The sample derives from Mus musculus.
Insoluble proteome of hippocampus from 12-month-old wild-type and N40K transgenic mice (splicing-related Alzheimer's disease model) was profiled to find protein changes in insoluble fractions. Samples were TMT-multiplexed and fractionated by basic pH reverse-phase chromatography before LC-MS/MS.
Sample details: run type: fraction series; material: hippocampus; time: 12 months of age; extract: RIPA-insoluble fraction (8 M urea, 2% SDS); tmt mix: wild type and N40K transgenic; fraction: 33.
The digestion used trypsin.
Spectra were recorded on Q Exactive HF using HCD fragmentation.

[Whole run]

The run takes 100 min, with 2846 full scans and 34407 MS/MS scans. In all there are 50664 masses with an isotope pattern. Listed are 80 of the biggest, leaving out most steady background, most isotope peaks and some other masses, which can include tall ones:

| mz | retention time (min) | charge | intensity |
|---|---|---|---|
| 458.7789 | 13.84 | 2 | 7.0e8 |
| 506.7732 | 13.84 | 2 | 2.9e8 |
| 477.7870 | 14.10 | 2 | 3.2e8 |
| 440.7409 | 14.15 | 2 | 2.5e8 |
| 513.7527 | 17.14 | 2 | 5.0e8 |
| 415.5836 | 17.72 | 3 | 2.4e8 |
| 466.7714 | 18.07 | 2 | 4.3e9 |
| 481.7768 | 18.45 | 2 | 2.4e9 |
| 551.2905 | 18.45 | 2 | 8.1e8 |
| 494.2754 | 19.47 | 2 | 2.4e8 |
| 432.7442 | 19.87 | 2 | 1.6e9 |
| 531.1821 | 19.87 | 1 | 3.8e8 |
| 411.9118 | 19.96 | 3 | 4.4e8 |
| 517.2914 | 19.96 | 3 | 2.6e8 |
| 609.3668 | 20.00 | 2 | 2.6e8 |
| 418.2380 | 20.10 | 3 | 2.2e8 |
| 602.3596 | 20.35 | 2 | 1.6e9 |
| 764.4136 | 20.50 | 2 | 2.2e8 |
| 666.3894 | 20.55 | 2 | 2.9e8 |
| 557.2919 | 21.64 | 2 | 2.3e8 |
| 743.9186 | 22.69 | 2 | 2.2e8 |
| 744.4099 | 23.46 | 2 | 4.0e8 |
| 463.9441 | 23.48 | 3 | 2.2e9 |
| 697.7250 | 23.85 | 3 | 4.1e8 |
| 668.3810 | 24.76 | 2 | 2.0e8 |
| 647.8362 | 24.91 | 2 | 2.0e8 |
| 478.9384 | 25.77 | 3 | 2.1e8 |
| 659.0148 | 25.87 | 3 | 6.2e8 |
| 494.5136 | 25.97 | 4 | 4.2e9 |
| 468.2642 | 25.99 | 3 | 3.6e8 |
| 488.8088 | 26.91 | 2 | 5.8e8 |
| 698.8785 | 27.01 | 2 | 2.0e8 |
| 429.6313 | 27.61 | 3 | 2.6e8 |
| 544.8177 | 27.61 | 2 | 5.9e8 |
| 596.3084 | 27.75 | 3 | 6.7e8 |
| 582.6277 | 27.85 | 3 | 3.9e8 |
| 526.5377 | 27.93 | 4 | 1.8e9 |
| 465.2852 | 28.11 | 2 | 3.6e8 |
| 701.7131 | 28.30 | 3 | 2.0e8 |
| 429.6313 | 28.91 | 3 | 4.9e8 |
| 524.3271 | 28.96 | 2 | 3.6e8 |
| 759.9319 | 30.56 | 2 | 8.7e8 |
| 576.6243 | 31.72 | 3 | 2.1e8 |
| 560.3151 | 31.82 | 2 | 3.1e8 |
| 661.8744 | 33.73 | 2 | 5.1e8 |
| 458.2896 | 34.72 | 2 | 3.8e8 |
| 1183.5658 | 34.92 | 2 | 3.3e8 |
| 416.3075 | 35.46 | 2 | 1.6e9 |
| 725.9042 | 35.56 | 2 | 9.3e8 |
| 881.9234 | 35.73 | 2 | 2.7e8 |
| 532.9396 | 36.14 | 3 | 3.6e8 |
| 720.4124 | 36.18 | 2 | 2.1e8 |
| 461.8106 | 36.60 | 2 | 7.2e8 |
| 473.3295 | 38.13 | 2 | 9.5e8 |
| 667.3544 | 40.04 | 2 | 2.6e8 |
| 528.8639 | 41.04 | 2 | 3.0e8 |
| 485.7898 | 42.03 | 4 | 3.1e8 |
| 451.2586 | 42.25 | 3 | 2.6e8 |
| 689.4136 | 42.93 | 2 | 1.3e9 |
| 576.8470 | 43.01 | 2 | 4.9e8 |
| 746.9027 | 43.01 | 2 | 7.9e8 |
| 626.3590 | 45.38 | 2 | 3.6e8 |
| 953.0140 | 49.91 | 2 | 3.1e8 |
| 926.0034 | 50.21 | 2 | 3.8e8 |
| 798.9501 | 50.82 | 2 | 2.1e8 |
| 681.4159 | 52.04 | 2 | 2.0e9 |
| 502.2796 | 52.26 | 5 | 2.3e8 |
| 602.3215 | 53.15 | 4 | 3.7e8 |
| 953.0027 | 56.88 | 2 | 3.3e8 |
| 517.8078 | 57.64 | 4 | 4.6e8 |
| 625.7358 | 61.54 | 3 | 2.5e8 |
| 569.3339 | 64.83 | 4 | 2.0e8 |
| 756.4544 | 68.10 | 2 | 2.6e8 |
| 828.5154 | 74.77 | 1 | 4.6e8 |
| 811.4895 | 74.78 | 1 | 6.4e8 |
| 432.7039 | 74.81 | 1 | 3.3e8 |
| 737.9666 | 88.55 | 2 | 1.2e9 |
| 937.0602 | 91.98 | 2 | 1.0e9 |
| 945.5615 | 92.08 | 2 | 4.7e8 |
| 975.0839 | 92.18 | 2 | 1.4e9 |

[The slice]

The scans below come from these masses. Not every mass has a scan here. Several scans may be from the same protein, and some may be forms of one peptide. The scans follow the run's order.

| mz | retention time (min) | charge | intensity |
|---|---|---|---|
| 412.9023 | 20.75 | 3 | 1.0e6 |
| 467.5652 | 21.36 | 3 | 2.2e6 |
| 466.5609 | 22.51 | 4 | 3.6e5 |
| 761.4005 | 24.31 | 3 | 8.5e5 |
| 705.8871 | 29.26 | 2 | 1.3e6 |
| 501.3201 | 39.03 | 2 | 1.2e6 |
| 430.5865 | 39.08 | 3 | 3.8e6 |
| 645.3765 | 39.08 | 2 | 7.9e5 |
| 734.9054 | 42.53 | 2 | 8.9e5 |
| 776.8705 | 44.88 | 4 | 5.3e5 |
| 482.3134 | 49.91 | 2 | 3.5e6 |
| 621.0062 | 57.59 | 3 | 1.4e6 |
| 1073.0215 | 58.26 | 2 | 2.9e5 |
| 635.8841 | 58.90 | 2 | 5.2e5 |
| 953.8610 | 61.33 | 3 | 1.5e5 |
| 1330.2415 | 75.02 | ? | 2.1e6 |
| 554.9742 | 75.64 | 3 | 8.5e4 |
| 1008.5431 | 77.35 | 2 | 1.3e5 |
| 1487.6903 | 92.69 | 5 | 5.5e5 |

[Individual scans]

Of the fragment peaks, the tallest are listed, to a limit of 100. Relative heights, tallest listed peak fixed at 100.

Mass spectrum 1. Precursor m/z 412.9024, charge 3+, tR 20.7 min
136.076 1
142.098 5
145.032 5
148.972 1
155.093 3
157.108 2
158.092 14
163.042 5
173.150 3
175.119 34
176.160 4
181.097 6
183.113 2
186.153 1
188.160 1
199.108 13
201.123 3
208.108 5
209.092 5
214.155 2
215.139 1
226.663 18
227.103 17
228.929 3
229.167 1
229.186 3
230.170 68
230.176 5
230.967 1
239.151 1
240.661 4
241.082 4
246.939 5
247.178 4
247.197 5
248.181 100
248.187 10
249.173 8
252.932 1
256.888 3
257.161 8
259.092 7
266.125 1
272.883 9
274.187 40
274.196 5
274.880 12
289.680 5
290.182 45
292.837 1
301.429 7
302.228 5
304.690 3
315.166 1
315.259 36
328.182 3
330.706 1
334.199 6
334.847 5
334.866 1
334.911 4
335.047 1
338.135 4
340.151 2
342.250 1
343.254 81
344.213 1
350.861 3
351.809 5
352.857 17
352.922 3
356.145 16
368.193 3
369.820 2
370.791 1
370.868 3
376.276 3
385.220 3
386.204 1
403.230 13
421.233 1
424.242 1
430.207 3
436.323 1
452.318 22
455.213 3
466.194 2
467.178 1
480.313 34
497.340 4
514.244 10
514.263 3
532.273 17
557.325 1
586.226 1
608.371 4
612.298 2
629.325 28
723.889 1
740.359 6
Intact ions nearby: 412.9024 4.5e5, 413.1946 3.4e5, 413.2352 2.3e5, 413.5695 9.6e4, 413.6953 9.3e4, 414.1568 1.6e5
Sequence: [TMT6plex]-LHQPEEVR [very strong, 99%]
Source protein: Ectonucleoside triphosphate diphosphohydrolase 5 (Entpd5, Q9WUZ9)
Fragment assignments:
343.25	b_1
230.17	cleaved tag
274.19	y_2
315.26	a_1
480.31	b_2
175.12	y_1
629.33	y_5
452.32	a_2
532.27	y_4
356.15	internal PEE
158.09	y_1-17
403.23	y_3
257.16	y_2-17
740.36	y_6-17
608.37	b_3
338.14	internal PEE-18
240.66	b_2^2+
514.26	y_4-18
455.21	internal PEEV
304.69	b_3^2+
385.22	y_3-18
612.30	y_5-17
157.11	y_1-18
386.20	y_3-17
344.21	b_4-18^2+
315.17	y_5^2+

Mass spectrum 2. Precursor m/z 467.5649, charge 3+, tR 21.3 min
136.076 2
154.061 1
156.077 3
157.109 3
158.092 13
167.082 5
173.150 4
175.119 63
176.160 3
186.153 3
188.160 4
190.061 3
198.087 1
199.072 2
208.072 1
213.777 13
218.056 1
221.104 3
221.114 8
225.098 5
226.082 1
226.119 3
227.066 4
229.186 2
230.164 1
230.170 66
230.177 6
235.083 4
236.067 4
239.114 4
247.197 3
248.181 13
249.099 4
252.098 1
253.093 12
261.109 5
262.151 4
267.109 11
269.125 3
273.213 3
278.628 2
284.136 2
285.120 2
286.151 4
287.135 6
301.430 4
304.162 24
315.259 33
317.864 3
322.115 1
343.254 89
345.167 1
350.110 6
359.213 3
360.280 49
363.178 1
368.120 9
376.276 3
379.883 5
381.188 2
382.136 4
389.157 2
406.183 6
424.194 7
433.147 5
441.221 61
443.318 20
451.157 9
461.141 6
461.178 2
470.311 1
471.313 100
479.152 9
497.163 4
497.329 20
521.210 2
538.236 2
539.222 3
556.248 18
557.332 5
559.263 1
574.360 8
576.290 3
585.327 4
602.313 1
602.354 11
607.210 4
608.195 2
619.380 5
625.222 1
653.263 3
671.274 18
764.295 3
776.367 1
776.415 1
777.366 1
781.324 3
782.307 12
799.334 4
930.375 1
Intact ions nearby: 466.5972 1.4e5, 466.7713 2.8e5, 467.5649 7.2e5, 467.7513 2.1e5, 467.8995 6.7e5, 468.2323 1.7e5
Sequence: [TMT6plex]-LQMQDDHER [very strong, 99%]
Source protein: Ras association domain-containing protein 2 (Rassf2, Q8BMS9)
Fragment assignments:
471.31	b_2
343.25	b_1
230.17	cleaved tag
175.12	y_1
441.22	y_3
315.26	a_1
304.16	y_2
443.32	a_2
671.27	y_5
556.25	y_4
158.09	y_1-17
253.09	internal DH
782.31	y_6-17
267.11	internal HE
602.35	b_3
368.12	internal DDH
574.36	a_3
221.11	y_3^2+
424.19	y_3-17
287.14	y_2-17
225.10	internal DH-28
239.11	internal HE-28
497.16	internal DDHE
382.14	internal DHE
799.33	y_6
585.33	b_3-17
249.10	internal HE-18
286.15	y_2-18
781.32	y_6-18
653.26	y_5-18
157.11	y_1-18
539.22	y_4-17
278.63	y_4^2+
538.24	y_4-18
521.21	y_8-17^2+
930.38	y_7

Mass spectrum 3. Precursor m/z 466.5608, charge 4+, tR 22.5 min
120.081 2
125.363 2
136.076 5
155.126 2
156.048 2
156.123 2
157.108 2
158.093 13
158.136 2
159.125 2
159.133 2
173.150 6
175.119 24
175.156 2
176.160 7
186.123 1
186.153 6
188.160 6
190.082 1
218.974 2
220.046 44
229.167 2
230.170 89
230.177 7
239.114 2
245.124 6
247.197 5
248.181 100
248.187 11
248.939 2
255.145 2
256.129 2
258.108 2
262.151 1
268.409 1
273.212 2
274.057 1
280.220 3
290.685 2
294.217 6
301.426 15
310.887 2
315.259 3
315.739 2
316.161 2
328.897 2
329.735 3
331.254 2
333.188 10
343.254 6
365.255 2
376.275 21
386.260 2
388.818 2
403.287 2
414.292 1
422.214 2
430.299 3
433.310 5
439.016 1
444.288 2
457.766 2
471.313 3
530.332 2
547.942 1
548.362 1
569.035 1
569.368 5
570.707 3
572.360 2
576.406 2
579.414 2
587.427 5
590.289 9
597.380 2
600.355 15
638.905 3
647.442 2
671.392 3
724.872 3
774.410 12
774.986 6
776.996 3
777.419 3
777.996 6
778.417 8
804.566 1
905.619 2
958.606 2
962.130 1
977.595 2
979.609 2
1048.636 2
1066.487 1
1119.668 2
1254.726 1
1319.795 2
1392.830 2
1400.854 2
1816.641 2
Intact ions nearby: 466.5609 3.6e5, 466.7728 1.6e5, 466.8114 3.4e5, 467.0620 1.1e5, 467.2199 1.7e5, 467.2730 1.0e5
Sequence: [TMT6plex]-K[TMT6plex]AAGTATAK[TMT6plex]K[TMT6plex] [strong, 90%]
Source protein: Histone H1.4 (H1-4, P43274)
Fragment assignments:
230.17	cleaved tag
376.28	y_1
294.22	b_1^2+
587.43	b_1
329.74	b_2^2+
638.91	y_9^2+
365.26	b_3^2+
905.62	y_4
444.29	b_5^2+
530.33	b_7^2+
958.61	b_6
804.57	y_3

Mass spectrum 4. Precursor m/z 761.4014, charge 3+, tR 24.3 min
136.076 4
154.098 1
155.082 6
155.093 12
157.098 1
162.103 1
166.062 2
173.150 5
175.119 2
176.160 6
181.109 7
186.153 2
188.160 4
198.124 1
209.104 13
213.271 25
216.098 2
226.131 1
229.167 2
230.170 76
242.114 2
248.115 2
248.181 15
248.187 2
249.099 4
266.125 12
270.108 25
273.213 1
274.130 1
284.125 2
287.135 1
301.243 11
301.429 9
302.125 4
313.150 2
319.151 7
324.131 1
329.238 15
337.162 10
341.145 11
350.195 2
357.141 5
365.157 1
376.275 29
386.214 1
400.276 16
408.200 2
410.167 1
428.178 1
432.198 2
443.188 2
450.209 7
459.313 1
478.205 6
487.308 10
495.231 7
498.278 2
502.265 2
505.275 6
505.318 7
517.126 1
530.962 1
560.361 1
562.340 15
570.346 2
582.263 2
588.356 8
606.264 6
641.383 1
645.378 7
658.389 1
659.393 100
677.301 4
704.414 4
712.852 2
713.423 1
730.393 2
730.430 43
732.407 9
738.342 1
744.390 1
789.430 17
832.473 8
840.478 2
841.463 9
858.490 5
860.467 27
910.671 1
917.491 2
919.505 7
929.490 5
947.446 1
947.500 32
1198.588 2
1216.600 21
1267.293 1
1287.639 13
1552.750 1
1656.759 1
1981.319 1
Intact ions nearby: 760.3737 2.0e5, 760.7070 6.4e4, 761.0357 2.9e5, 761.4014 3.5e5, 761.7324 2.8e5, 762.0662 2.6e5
Sequence: [TMT6plex]-VASTGSGASPGDAHQAPGEK[TMT6plex] [very strong, 99%]
Source protein: Synemin (Synm, Q70IV5)
Fragment assignments:
659.39	y_4
230.17	cleaved tag
730.43	y_5
947.50	b_9
376.28	y_1
860.47	b_8
270.11	internal PGD
1216.60	b_12
789.43	b_7
400.28	b_2
329.24	b_1
562.34	y_3
1287.64	b_13
209.10	internal AH
266.13	internal HQ
341.15	internal PGDA
301.24	a_1
337.16	internal AHQ
487.31	b_3
732.41	b_6
841.46	y_6-17
588.36	b_4
832.47	a_8
181.11	internal AH-28
645.38	b_5
505.32	y_2
919.51	a_9
478.21	internal PGDAH
606.26	internal PGDAHQ
155.08	internal PG
858.49	y_6
929.49	b_9-18
357.14	internal SPGD
704.41	a_6
570.35	b_4-18
712.85	b_14^2+
242.11	internal SPG
284.13	internal PGE
313.15	internal GASP
840.48	y_6-18
408.20	internal AHQA
216.10	internal SGA
498.28	y_7^2+
1198.59	b_12-18
560.36	a_4
641.38	y_4-18
459.31	a_3
1552.75	b_15
324.13	internal DAH

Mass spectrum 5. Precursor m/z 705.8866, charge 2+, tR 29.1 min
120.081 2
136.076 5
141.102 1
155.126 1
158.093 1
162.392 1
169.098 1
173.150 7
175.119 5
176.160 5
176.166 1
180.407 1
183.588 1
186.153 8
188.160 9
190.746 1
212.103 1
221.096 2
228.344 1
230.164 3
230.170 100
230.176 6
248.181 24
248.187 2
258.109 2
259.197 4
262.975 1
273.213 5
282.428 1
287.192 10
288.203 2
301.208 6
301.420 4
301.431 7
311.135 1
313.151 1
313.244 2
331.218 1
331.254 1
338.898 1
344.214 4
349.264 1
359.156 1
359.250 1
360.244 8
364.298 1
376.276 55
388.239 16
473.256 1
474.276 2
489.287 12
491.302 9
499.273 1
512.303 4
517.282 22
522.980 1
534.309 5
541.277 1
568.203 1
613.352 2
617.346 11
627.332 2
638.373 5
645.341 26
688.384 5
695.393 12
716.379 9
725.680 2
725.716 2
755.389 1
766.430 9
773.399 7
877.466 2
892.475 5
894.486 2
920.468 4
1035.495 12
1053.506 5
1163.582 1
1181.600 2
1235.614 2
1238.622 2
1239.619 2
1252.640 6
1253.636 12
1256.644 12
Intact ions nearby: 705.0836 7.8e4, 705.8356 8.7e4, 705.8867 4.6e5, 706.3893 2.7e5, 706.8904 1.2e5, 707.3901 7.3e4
Sequence: [TMT6plex]-GTEQAGFDK[TMT6plex] [very strong, 99%]
Source protein: Synemin (Synm, Q70IV5)
Fragment assignments:
230.17	cleaved tag
376.28	y_1
645.34	b_4
517.28	b_3
388.24	b_2
695.39	y_4
489.29	a_3
1035.50	b_8
617.35	a_4
287.19	b_1
491.30	y_2
766.43	y_5
716.38	b_5
360.24	a_2
773.40	b_6
688.38	a_5
892.48	a_7
638.37	y_3
259.20	a_1
920.47	b_7
120.08	immonium F
894.49	y_6
474.28	y_2-17
627.33	b_4-18
258.11	internal EQ
877.47	y_6-17
755.39	b_6-18
359.25	y_1-17
359.16	internal TEQ
499.27	b_3-18

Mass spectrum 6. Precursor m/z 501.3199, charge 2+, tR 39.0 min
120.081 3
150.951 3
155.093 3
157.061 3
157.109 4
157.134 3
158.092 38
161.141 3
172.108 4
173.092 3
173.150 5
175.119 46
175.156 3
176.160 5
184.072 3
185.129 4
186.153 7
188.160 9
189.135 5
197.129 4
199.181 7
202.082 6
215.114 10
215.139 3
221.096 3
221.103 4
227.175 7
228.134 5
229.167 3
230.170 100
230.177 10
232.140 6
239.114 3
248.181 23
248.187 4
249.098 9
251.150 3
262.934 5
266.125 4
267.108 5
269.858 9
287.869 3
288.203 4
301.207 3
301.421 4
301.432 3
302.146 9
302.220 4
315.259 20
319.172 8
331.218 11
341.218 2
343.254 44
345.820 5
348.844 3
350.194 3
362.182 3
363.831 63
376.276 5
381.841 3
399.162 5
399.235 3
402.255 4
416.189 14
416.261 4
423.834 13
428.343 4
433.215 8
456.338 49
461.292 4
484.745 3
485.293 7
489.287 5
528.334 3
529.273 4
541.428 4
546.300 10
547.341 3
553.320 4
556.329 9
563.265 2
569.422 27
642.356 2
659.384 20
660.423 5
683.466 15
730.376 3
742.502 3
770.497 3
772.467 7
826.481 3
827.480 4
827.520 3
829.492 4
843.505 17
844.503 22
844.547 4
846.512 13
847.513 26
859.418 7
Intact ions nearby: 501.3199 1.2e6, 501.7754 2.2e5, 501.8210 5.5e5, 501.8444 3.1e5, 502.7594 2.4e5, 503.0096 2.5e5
Sequence: [TMT6plex]-LLLNSGR [very strong, 99%]
Source protein: Ankyrin repeat domain 29 (Ankrd29, D3YVV3)
Fragment assignments:
230.17	cleaved tag
456.34	b_2
175.12	y_1
343.25	b_1
158.09	y_1-17
569.42	b_3
659.38	y_6
315.26	a_1
683.47	b_4
416.19	y_4-17
215.11	y_2-17
546.30	y_5
302.15	y_3-17
433.22	y_4
319.17	y_3
232.14	y_2
428.34	a_2
157.11	y_1-18
529.27	y_5-17
541.43	a_3
770.50	b_5
742.50	a_5
827.52	b_6
341.22	internal LLN
642.36	y_6-17

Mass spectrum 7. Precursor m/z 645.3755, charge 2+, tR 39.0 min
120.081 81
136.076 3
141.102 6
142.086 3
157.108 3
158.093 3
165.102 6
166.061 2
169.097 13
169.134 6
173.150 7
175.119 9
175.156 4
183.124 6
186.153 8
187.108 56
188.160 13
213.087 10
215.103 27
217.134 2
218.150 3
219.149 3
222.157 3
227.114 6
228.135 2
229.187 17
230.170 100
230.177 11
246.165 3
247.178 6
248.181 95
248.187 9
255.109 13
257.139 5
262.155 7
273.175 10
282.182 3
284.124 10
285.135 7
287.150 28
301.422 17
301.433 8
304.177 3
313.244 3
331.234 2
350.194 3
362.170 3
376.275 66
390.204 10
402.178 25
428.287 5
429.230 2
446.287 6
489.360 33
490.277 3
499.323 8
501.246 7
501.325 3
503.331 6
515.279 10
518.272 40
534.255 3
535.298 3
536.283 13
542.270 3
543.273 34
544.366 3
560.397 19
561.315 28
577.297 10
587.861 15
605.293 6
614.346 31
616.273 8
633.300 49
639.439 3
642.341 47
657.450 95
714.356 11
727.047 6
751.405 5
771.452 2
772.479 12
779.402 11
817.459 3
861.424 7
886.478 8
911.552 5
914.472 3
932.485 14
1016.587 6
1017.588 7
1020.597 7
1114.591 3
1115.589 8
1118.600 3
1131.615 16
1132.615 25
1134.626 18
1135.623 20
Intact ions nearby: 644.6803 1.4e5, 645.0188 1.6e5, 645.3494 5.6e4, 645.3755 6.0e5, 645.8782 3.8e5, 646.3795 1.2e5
Sequence: DVFRDPALK[TMT6plex] [very strong, 99%]
Source protein: Large ribosomal subunit protein eL27 (Rpl27, P61358)
Fragment assignments:
230.17	cleaved tag
657.45	y_4
120.08	immonium F
376.28	y_1
187.11	a_2
633.30	b_5
518.27	b_4
489.36	y_2
215.10	b_2
560.40	y_3
587.86	y_8^2+
772.48	y_5
284.12	internal DPA
886.48	a_8
616.27	b_5-17
501.25	b_4-17
911.55	y_6-17
362.17	b_3
914.47	b_8
282.18	internal PAL
639.44	y_4-18
490.28	a_4

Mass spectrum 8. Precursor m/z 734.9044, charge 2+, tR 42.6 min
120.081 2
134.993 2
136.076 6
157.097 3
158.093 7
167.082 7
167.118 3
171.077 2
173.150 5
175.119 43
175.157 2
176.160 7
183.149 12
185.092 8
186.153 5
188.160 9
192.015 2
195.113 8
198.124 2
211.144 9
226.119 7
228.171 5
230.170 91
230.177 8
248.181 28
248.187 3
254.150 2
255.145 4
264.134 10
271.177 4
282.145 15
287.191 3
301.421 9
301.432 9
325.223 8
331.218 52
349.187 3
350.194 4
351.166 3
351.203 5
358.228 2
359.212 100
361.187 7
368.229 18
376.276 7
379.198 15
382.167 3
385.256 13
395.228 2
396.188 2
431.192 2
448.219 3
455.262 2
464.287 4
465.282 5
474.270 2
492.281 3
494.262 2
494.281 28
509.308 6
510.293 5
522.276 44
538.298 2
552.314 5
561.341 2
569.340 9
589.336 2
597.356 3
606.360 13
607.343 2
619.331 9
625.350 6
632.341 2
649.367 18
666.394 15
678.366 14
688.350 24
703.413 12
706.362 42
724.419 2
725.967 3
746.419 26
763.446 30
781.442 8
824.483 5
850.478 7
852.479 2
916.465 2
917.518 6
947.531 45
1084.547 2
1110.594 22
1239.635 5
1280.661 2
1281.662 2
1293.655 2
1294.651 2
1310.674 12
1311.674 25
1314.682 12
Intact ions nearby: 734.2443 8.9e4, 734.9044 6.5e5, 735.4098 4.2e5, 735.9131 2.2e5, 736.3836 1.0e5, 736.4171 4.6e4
Sequence: [TMT6plex]-EYPSPPPSPLR [very strong, 99%]
Source protein: Protein TANC2 (Tanc2, A2A690)
Fragment assignments:
359.21	b_1
230.17	cleaved tag
331.22	a_1
947.53	y_9
522.28	b_2
175.12	y_1
706.36	b_4
763.45	y_7
494.28	a_2
746.42	y_7-17
688.35	b_4-18
1110.59	y_10
649.37	y_6-17
368.23	y_3-17
282.15	internal PSP
379.20	internal PSPP
666.39	y_6
678.37	a_4
385.26	y_3
183.15	internal PL-28
264.13	internal PSP-18
569.34	y_5
211.14	internal PL
619.33	b_3
195.11	internal PP
185.09	internal PS
850.48	y_8
158.09	y_1-17
167.08	internal PS-18
136.08	immonium Y
552.31	y_5-17
271.18	y_2-17
492.28	internal PPSPL
167.12	internal PP-28
157.10	internal PS-28
589.34	internal PPPSPL
455.26	y_4-17
474.27	y_9^2+
1084.55	b_8
395.23	internal PSPL

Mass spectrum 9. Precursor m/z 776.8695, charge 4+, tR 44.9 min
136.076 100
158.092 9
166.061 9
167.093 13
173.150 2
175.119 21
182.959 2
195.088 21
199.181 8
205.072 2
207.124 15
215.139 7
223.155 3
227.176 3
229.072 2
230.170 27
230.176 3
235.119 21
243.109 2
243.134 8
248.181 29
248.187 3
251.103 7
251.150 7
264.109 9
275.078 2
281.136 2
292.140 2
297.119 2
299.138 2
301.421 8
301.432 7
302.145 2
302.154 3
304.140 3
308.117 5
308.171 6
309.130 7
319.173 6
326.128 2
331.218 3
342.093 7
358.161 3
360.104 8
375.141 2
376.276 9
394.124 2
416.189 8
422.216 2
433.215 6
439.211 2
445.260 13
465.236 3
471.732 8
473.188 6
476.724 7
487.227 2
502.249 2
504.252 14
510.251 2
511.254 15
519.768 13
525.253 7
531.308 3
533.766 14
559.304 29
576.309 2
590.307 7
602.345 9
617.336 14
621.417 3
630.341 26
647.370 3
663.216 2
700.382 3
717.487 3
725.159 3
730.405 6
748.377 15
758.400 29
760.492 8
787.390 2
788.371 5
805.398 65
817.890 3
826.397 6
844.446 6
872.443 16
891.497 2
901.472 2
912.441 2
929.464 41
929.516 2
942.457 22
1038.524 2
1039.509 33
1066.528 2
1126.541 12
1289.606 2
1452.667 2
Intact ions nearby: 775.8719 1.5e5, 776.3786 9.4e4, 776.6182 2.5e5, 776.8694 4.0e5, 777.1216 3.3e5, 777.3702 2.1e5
Sequence: [TMT6plex]-TNNAQNGHLLEDDYYSPHGMLANGSR isolated at M+1 [very strong, 99%]
Source protein: Protein TANC2 (Tanc2, A2A690)
Fragment assignments:
136.08	immonium Y
805.40	y_8
929.46	b_7
1039.51	y_10
559.30	b_3
758.40	b_5
230.17	cleaved tag
630.34	b_4
942.46	y_9
235.12	internal PH
195.09	internal GH
175.12	y_1
872.44	b_6
511.25	y_10-18^2+
207.12	internal PH-28
748.38	y_7
504.25	y_5
533.77	b_8^2+
617.34	y_6
445.26	b_2
167.09	internal GH-28
1126.54	y_11
602.35	a_4
158.09	y_1-17
416.19	y_4-17
360.10	internal EDD
471.73	y_9^2+
243.13	internal LE
199.18	internal LL-28
590.31	b_9^2+
251.10	internal YS
342.09	internal EDD-18
215.14	internal LE-28
251.15	internal HL
525.25	b_8-17^2+
309.13	internal NGH
433.22	y_4
826.40	b_13^2+
319.17	y_3
473.19	internal LEDD
308.17	internal GHL
730.41	a_5
844.45	a_6
788.37	y_8-17
531.31	a_3
223.16	internal HL-28
302.15	internal GML
358.16	internal LED
331.22	b_1
227.18	internal LL
817.89	b_13-17^2+
302.15	y_3-17
292.14	internal PHG
439.21	internal HGML
1452.67	y_13
1066.53	b_8
901.47	a_7
1038.52	a_8
326.13	internal HGM
787.39	y_8-18
243.11	internal QN
394.12	internal DDY
1289.61	y_12
422.22	internal NGHL
912.44	b_7-17
487.23	y_5-17

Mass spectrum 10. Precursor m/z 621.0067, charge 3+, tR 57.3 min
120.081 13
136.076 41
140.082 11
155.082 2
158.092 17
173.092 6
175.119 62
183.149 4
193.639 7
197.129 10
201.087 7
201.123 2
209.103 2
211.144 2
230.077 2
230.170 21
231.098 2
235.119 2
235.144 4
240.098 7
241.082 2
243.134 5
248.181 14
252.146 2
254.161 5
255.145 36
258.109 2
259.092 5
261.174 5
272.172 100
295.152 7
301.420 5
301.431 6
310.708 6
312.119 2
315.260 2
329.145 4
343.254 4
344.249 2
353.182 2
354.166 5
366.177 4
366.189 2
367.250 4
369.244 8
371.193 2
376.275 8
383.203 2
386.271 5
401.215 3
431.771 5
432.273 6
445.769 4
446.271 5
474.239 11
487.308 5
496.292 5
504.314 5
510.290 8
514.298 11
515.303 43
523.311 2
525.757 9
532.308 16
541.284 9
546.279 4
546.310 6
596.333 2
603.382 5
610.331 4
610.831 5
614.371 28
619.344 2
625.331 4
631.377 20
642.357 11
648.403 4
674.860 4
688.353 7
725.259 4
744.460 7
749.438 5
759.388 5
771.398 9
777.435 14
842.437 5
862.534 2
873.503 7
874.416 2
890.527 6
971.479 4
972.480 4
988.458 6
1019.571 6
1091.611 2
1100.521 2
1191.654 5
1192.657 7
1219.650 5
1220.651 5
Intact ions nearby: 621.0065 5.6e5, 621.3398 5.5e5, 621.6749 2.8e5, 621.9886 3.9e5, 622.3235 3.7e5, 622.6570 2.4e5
Sequence: [TMT6plex]-RYVLEEAEQLEPR [very strong, 99%]
Source protein: Pre-mRNA-splicing factor 38A (Prpf38a, Q4FK66)
Fragment assignments:
272.17	y_2
175.12	y_1
136.08	immonium Y
255.15	y_2-17
230.17	cleaved tag
631.38	b_3-17
158.09	y_1-17
532.31	b_2-17
514.30	y_4
642.36	y_5
771.40	y_6
510.29	b_6^2+
240.10	internal EQ-18
193.64	b_1^2+
201.09	internal EA
873.50	b_5-17
1192.66	a_8 isotope
744.46	b_4-17
173.09	internal EA-28
1019.57	b_6
890.53	b_5
1191.65	a_8
243.13	internal LE
259.09	internal EE
610.83	b_8^2+ isotope
842.44	y_7
386.27	b_1
496.29	y_4-18
446.27	b_5^2+ isotope
1220.65	b_8 isotope
254.16	y_2-18
1219.65	b_8
610.33	b_8^2+
648.40	b_3
445.77	b_5^2+
329.15	internal AEQ
625.33	y_5-17
971.48	y_8
401.22	y_3
231.10	internal EE-28
241.08	internal EE-18
1100.52	y_9
353.18	internal EQL-18
258.11	internal EQ
371.19	internal EQL
862.53	a_5
383.20	y_3-18
Apparently also in the isolation window: [TMT6plex]-LGDVYVNDAFGTAHR, charge 3, m/z 621.99; its peaks: b_3 515.30, y_5 541.28, b_4 614.37, y_6 688.35, y_7 759.39, b_5 777.44, y_8 874.42, y_9 988.46

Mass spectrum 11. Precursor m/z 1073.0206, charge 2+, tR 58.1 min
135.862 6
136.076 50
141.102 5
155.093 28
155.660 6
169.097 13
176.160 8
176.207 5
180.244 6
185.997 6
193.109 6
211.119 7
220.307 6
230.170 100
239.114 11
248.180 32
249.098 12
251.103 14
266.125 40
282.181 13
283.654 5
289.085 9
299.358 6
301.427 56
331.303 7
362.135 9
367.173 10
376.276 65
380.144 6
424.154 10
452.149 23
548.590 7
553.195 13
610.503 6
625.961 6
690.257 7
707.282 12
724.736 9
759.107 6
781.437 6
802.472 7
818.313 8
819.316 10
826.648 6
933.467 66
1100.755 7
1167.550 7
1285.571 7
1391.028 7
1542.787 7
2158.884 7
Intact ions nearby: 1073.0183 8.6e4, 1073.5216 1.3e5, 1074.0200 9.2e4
Sequence: [Acetyl]-MDYTHQPALIPC[Carbamidomethyl]GQDK[TMT6plex] [strong, 90%]
Source protein: Ras association domain-containing protein 2 (Rassf2, Q8BMS9)
Fragment assignments:
230.17	cleaved tag
933.47	y_6
376.28	y_1
136.08	immonium Y
452.15	b_3
553.20	b_4
282.18	internal PAL
367.17	internal THQ
424.15	a_3
289.09	b_2
362.14	internal DYT-18
818.31	b_6
690.26	b_5
380.14	internal DYT

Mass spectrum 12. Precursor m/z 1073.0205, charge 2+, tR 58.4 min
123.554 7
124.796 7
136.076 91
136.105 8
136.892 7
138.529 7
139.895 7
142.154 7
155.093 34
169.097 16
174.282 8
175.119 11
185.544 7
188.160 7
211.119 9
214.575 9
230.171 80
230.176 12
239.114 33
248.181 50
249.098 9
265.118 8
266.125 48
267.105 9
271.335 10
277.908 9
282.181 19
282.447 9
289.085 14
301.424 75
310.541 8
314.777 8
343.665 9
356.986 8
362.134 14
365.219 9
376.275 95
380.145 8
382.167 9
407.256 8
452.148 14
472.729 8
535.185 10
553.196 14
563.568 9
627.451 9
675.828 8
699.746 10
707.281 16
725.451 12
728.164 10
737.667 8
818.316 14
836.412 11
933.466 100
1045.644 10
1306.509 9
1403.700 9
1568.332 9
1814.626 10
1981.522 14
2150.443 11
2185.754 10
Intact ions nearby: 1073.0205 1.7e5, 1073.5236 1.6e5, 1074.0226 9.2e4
The same precursor as scan 11 and at about the same time. Recurring here: that scan's b_2, b_3, b_4, b_6, y_1 and y_6.
Sequence: [Acetyl]-MDYTHQPALIPC[Carbamidomethyl]GQDK[TMT6plex] [strong, 90%]
Source protein: Ras association domain-containing protein 2 (Rassf2, Q8BMS9)
Fragment assignments:
933.47	y_6
376.28	y_1
136.08	immonium Y
230.17	cleaved tag
282.18	internal PAL
818.32	b_6
452.15	b_3
362.13	internal DYT-18
553.20	b_4
289.09	b_2
836.41	y_5
535.19	b_4-18
380.15	internal DYT

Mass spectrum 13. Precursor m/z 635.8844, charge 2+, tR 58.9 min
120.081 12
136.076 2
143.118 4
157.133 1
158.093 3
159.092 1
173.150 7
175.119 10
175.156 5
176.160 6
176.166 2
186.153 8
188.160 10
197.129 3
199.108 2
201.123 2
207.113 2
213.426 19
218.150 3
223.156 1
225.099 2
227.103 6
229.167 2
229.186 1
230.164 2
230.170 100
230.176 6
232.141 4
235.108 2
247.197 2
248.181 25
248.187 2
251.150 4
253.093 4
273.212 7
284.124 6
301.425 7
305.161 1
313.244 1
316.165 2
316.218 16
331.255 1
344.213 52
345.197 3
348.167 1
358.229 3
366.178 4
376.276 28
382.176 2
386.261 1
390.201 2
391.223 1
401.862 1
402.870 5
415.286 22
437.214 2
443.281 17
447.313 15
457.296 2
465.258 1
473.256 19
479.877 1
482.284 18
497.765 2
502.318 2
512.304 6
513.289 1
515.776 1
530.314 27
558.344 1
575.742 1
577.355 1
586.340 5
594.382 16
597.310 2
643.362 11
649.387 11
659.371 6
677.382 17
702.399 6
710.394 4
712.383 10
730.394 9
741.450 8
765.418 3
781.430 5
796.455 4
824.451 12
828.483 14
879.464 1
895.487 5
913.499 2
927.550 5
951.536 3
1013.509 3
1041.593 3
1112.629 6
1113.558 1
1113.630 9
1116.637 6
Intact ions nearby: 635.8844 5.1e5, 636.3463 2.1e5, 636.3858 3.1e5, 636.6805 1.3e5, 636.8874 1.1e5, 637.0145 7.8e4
Sequence: [TMT6plex]-NVSFFAK[TMT6plex] [very strong, 99%]
Source protein: Elongator complex protein 6 (Elp6, Q8BK75)
Fragment assignments:
230.17	cleaved tag
344.21	b_1
376.28	y_1
530.31	b_3
415.29	a_2
443.28	b_2
677.38	b_4
316.22	a_1
594.38	y_3
447.31	y_2
828.48	y_5
824.45	b_5
120.08	immonium F
649.39	a_4
741.45	y_4
512.30	b_3-18
659.37	b_4-18
895.49	b_6
927.55	y_6
796.46	a_5
382.18	internal SFF
502.32	a_3
577.36	y_3-17
513.29	b_3-17
Apparently also in the isolation window: [TMT6plex]-QDLGSPEGIALDHLGR, charge 3, m/z 636.35; its peaks: y_1 175.12, y_2 232.14, b_2 473.26, y_4 482.28, b_3 586.34, y_5 597.31, b_4 643.36, y_6 710.39, b_5 730.39, y_7 781.43, y_9 951.54, b_8 1013.51

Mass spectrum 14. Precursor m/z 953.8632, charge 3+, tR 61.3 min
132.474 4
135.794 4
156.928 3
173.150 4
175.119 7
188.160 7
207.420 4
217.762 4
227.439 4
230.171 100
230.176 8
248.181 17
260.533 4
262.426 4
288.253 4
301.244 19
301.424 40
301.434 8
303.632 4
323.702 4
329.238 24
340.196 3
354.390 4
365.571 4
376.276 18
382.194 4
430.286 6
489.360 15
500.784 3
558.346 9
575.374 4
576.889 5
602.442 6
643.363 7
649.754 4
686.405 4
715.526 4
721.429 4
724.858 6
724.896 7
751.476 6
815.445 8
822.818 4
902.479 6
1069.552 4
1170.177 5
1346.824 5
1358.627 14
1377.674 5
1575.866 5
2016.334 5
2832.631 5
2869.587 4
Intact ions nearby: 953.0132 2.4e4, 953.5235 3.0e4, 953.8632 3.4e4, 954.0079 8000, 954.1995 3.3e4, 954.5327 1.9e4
Sequence: [TMT6plex]-VTQQESPDEDPSK[TMT6plex]DELILK[TMT6plex] isolated at M+1 [very strong, 99%]
Source protein: Centrosomal protein of 152 kDa (Cep152, A2AUM9)
Fragment assignments:
230.17	cleaved tag
329.24	b_1
301.24	a_1
376.28	y_1
489.36	y_2
1358.63	b_10
558.35	b_3
815.45	b_5
430.29	b_2
902.48	b_6
602.44	y_3
715.53	y_4
686.41	b_4

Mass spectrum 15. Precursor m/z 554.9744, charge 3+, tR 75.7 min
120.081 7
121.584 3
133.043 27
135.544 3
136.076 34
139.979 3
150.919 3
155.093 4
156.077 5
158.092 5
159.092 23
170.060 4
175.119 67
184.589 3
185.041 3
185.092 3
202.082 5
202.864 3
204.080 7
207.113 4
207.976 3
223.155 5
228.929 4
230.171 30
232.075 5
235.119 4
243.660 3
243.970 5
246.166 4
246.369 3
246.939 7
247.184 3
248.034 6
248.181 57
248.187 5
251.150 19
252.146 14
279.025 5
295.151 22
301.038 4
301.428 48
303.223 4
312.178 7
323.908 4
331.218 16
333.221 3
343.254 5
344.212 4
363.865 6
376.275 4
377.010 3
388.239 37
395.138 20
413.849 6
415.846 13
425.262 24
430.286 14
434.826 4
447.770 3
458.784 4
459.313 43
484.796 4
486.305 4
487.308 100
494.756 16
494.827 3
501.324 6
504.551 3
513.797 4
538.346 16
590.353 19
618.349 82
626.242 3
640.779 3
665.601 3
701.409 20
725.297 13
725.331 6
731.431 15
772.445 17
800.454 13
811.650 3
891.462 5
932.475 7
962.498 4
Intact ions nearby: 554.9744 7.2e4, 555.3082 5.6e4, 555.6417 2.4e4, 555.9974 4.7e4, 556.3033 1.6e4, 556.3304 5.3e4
Sequence: [TMT6plex]-TGVMIC[Carbamidomethyl]AYLLHR [very strong, 99%]
Source protein: Phosphatidylinositol 3,4,5-trisphosphate 3-phosphatase and dual-specificity protein phosphatase PTEN (Pten, O08586)
Fragment assignments:
487.31	b_3
618.35	b_4
175.12	y_1
459.31	a_3
388.24	b_2
136.08	immonium Y
230.17	cleaved tag
133.04	immonium C(cam)
425.26	y_3
295.15	y_2-17
395.14	internal C[Carbamidomethyl]AY
701.41	y_5
251.15	internal LH
590.35	a_4
772.45	y_6
331.22	b_1
538.35	y_4
731.43	b_5
204.08	internal C[Carbamidomethyl]A-28
932.48	y_7
312.18	y_2
891.46	b_6
158.09	y_1-17
232.08	internal C[Carbamidomethyl]A
223.16	internal LH-28
303.22	a_1
962.50	b_7

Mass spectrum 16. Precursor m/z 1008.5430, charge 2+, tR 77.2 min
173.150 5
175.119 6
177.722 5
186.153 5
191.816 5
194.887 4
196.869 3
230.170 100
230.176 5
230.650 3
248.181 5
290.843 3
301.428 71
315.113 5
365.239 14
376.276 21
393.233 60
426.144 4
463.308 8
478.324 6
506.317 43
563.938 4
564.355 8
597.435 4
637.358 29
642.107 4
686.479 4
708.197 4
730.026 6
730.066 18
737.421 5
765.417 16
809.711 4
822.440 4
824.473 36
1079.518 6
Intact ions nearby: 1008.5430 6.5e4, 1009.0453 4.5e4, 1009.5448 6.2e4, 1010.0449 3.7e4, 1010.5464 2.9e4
Sequence: [TMT6plex]-YLMQGPC[Carbamidomethyl]LPYTSK[TMT6plex] [very strong, 99%]
Source protein: Dymeclin (Dym, Q8CHY3)
Fragment assignments:
230.17	cleaved tag
393.23	b_1
506.32	b_2
824.47	y_5
637.36	b_3
376.28	y_1
765.42	b_4
365.24	a_1
463.31	y_2
564.36	y_3
1079.52	b_7
478.32	a_2
737.42	a_4
315.11	internal GPC[Carbamidomethyl]
822.44	b_5

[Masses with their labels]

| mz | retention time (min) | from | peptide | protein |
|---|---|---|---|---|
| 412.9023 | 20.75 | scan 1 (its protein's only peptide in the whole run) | [TMT6plex]-LHQPEEVR | Entpd5 (rests on one peptide) |
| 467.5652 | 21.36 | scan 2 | [TMT6plex]-LQMQDDHER | Rassf2 |
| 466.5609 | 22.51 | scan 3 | [TMT6plex]-K[TMT6plex]AAGTATAK[TMT6plex]K[TMT6plex] | H1-4 |
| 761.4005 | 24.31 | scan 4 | [TMT6plex]-VASTGSGASPGDAHQAPGEK[TMT6plex] | Synm |
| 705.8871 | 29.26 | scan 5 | [TMT6plex]-GTEQAGFDK[TMT6plex] | Synm |
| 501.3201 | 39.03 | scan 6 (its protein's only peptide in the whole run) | [TMT6plex]-LLLNSGR | Ankrd29 (rests on one peptide) |
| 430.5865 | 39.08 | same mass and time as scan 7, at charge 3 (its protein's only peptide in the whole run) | DVFRDPALK[TMT6plex] | Rpl27 (rests on one peptide) |
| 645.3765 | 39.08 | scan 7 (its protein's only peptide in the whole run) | DVFRDPALK[TMT6plex] | Rpl27 (rests on one peptide) |
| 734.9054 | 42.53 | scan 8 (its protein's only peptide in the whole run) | [TMT6plex]-EYPSPPPSPLR | Tanc2 (rests on one peptide) |
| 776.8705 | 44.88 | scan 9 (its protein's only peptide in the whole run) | [TMT6plex]-TNNAQNGHLLEDDYYSPHGMLANGSR isolated at M+1 | Tanc2 (rests on one peptide) |
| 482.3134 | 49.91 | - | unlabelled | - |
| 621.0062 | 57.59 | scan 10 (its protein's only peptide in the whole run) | [TMT6plex]-RYVLEEAEQLEPR | Prpf38a (rests on one peptide) |
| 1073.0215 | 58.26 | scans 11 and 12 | [Acetyl]-MDYTHQPALIPC[Carbamidomethyl]GQDK[TMT6plex] | Rassf2 |
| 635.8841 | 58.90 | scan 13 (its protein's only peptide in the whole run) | [TMT6plex]-NVSFFAK[TMT6plex] | Elp6 (rests on one peptide) |
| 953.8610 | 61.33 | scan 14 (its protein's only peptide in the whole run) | [TMT6plex]-VTQQESPDEDPSK[TMT6plex]DELILK[TMT6plex] isolated at M+1 | Cep152 (rests on one peptide) |
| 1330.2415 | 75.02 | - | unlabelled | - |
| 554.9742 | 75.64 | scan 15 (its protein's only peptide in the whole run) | [TMT6plex]-TGVMIC[Carbamidomethyl]AYLLHR | Pten (rests on one peptide) |
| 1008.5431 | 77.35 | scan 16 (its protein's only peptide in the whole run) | [TMT6plex]-YLMQGPC[Carbamidomethyl]LPYTSK[TMT6plex] | Dym (rests on one peptide) |
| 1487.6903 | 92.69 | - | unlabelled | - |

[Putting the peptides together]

- Scans 2, 11 and 12: 2 peptides of Ras association domain-containing protein 2 (Rassf2, Q8BMS9). These scans cover residues 1-16 and 68-76 of its 326 residues.
- Scans 4 and 5: 2 peptides of Synemin (Synm, Q70IV5). These scans cover residues 1494-1522 of its 1561 residues.
- Scans 8 and 9: 2 peptides of Protein TANC2 (Tanc2, A2A690). These scans cover residues 1531-1541 and 1910-1935 of its 1994 residues.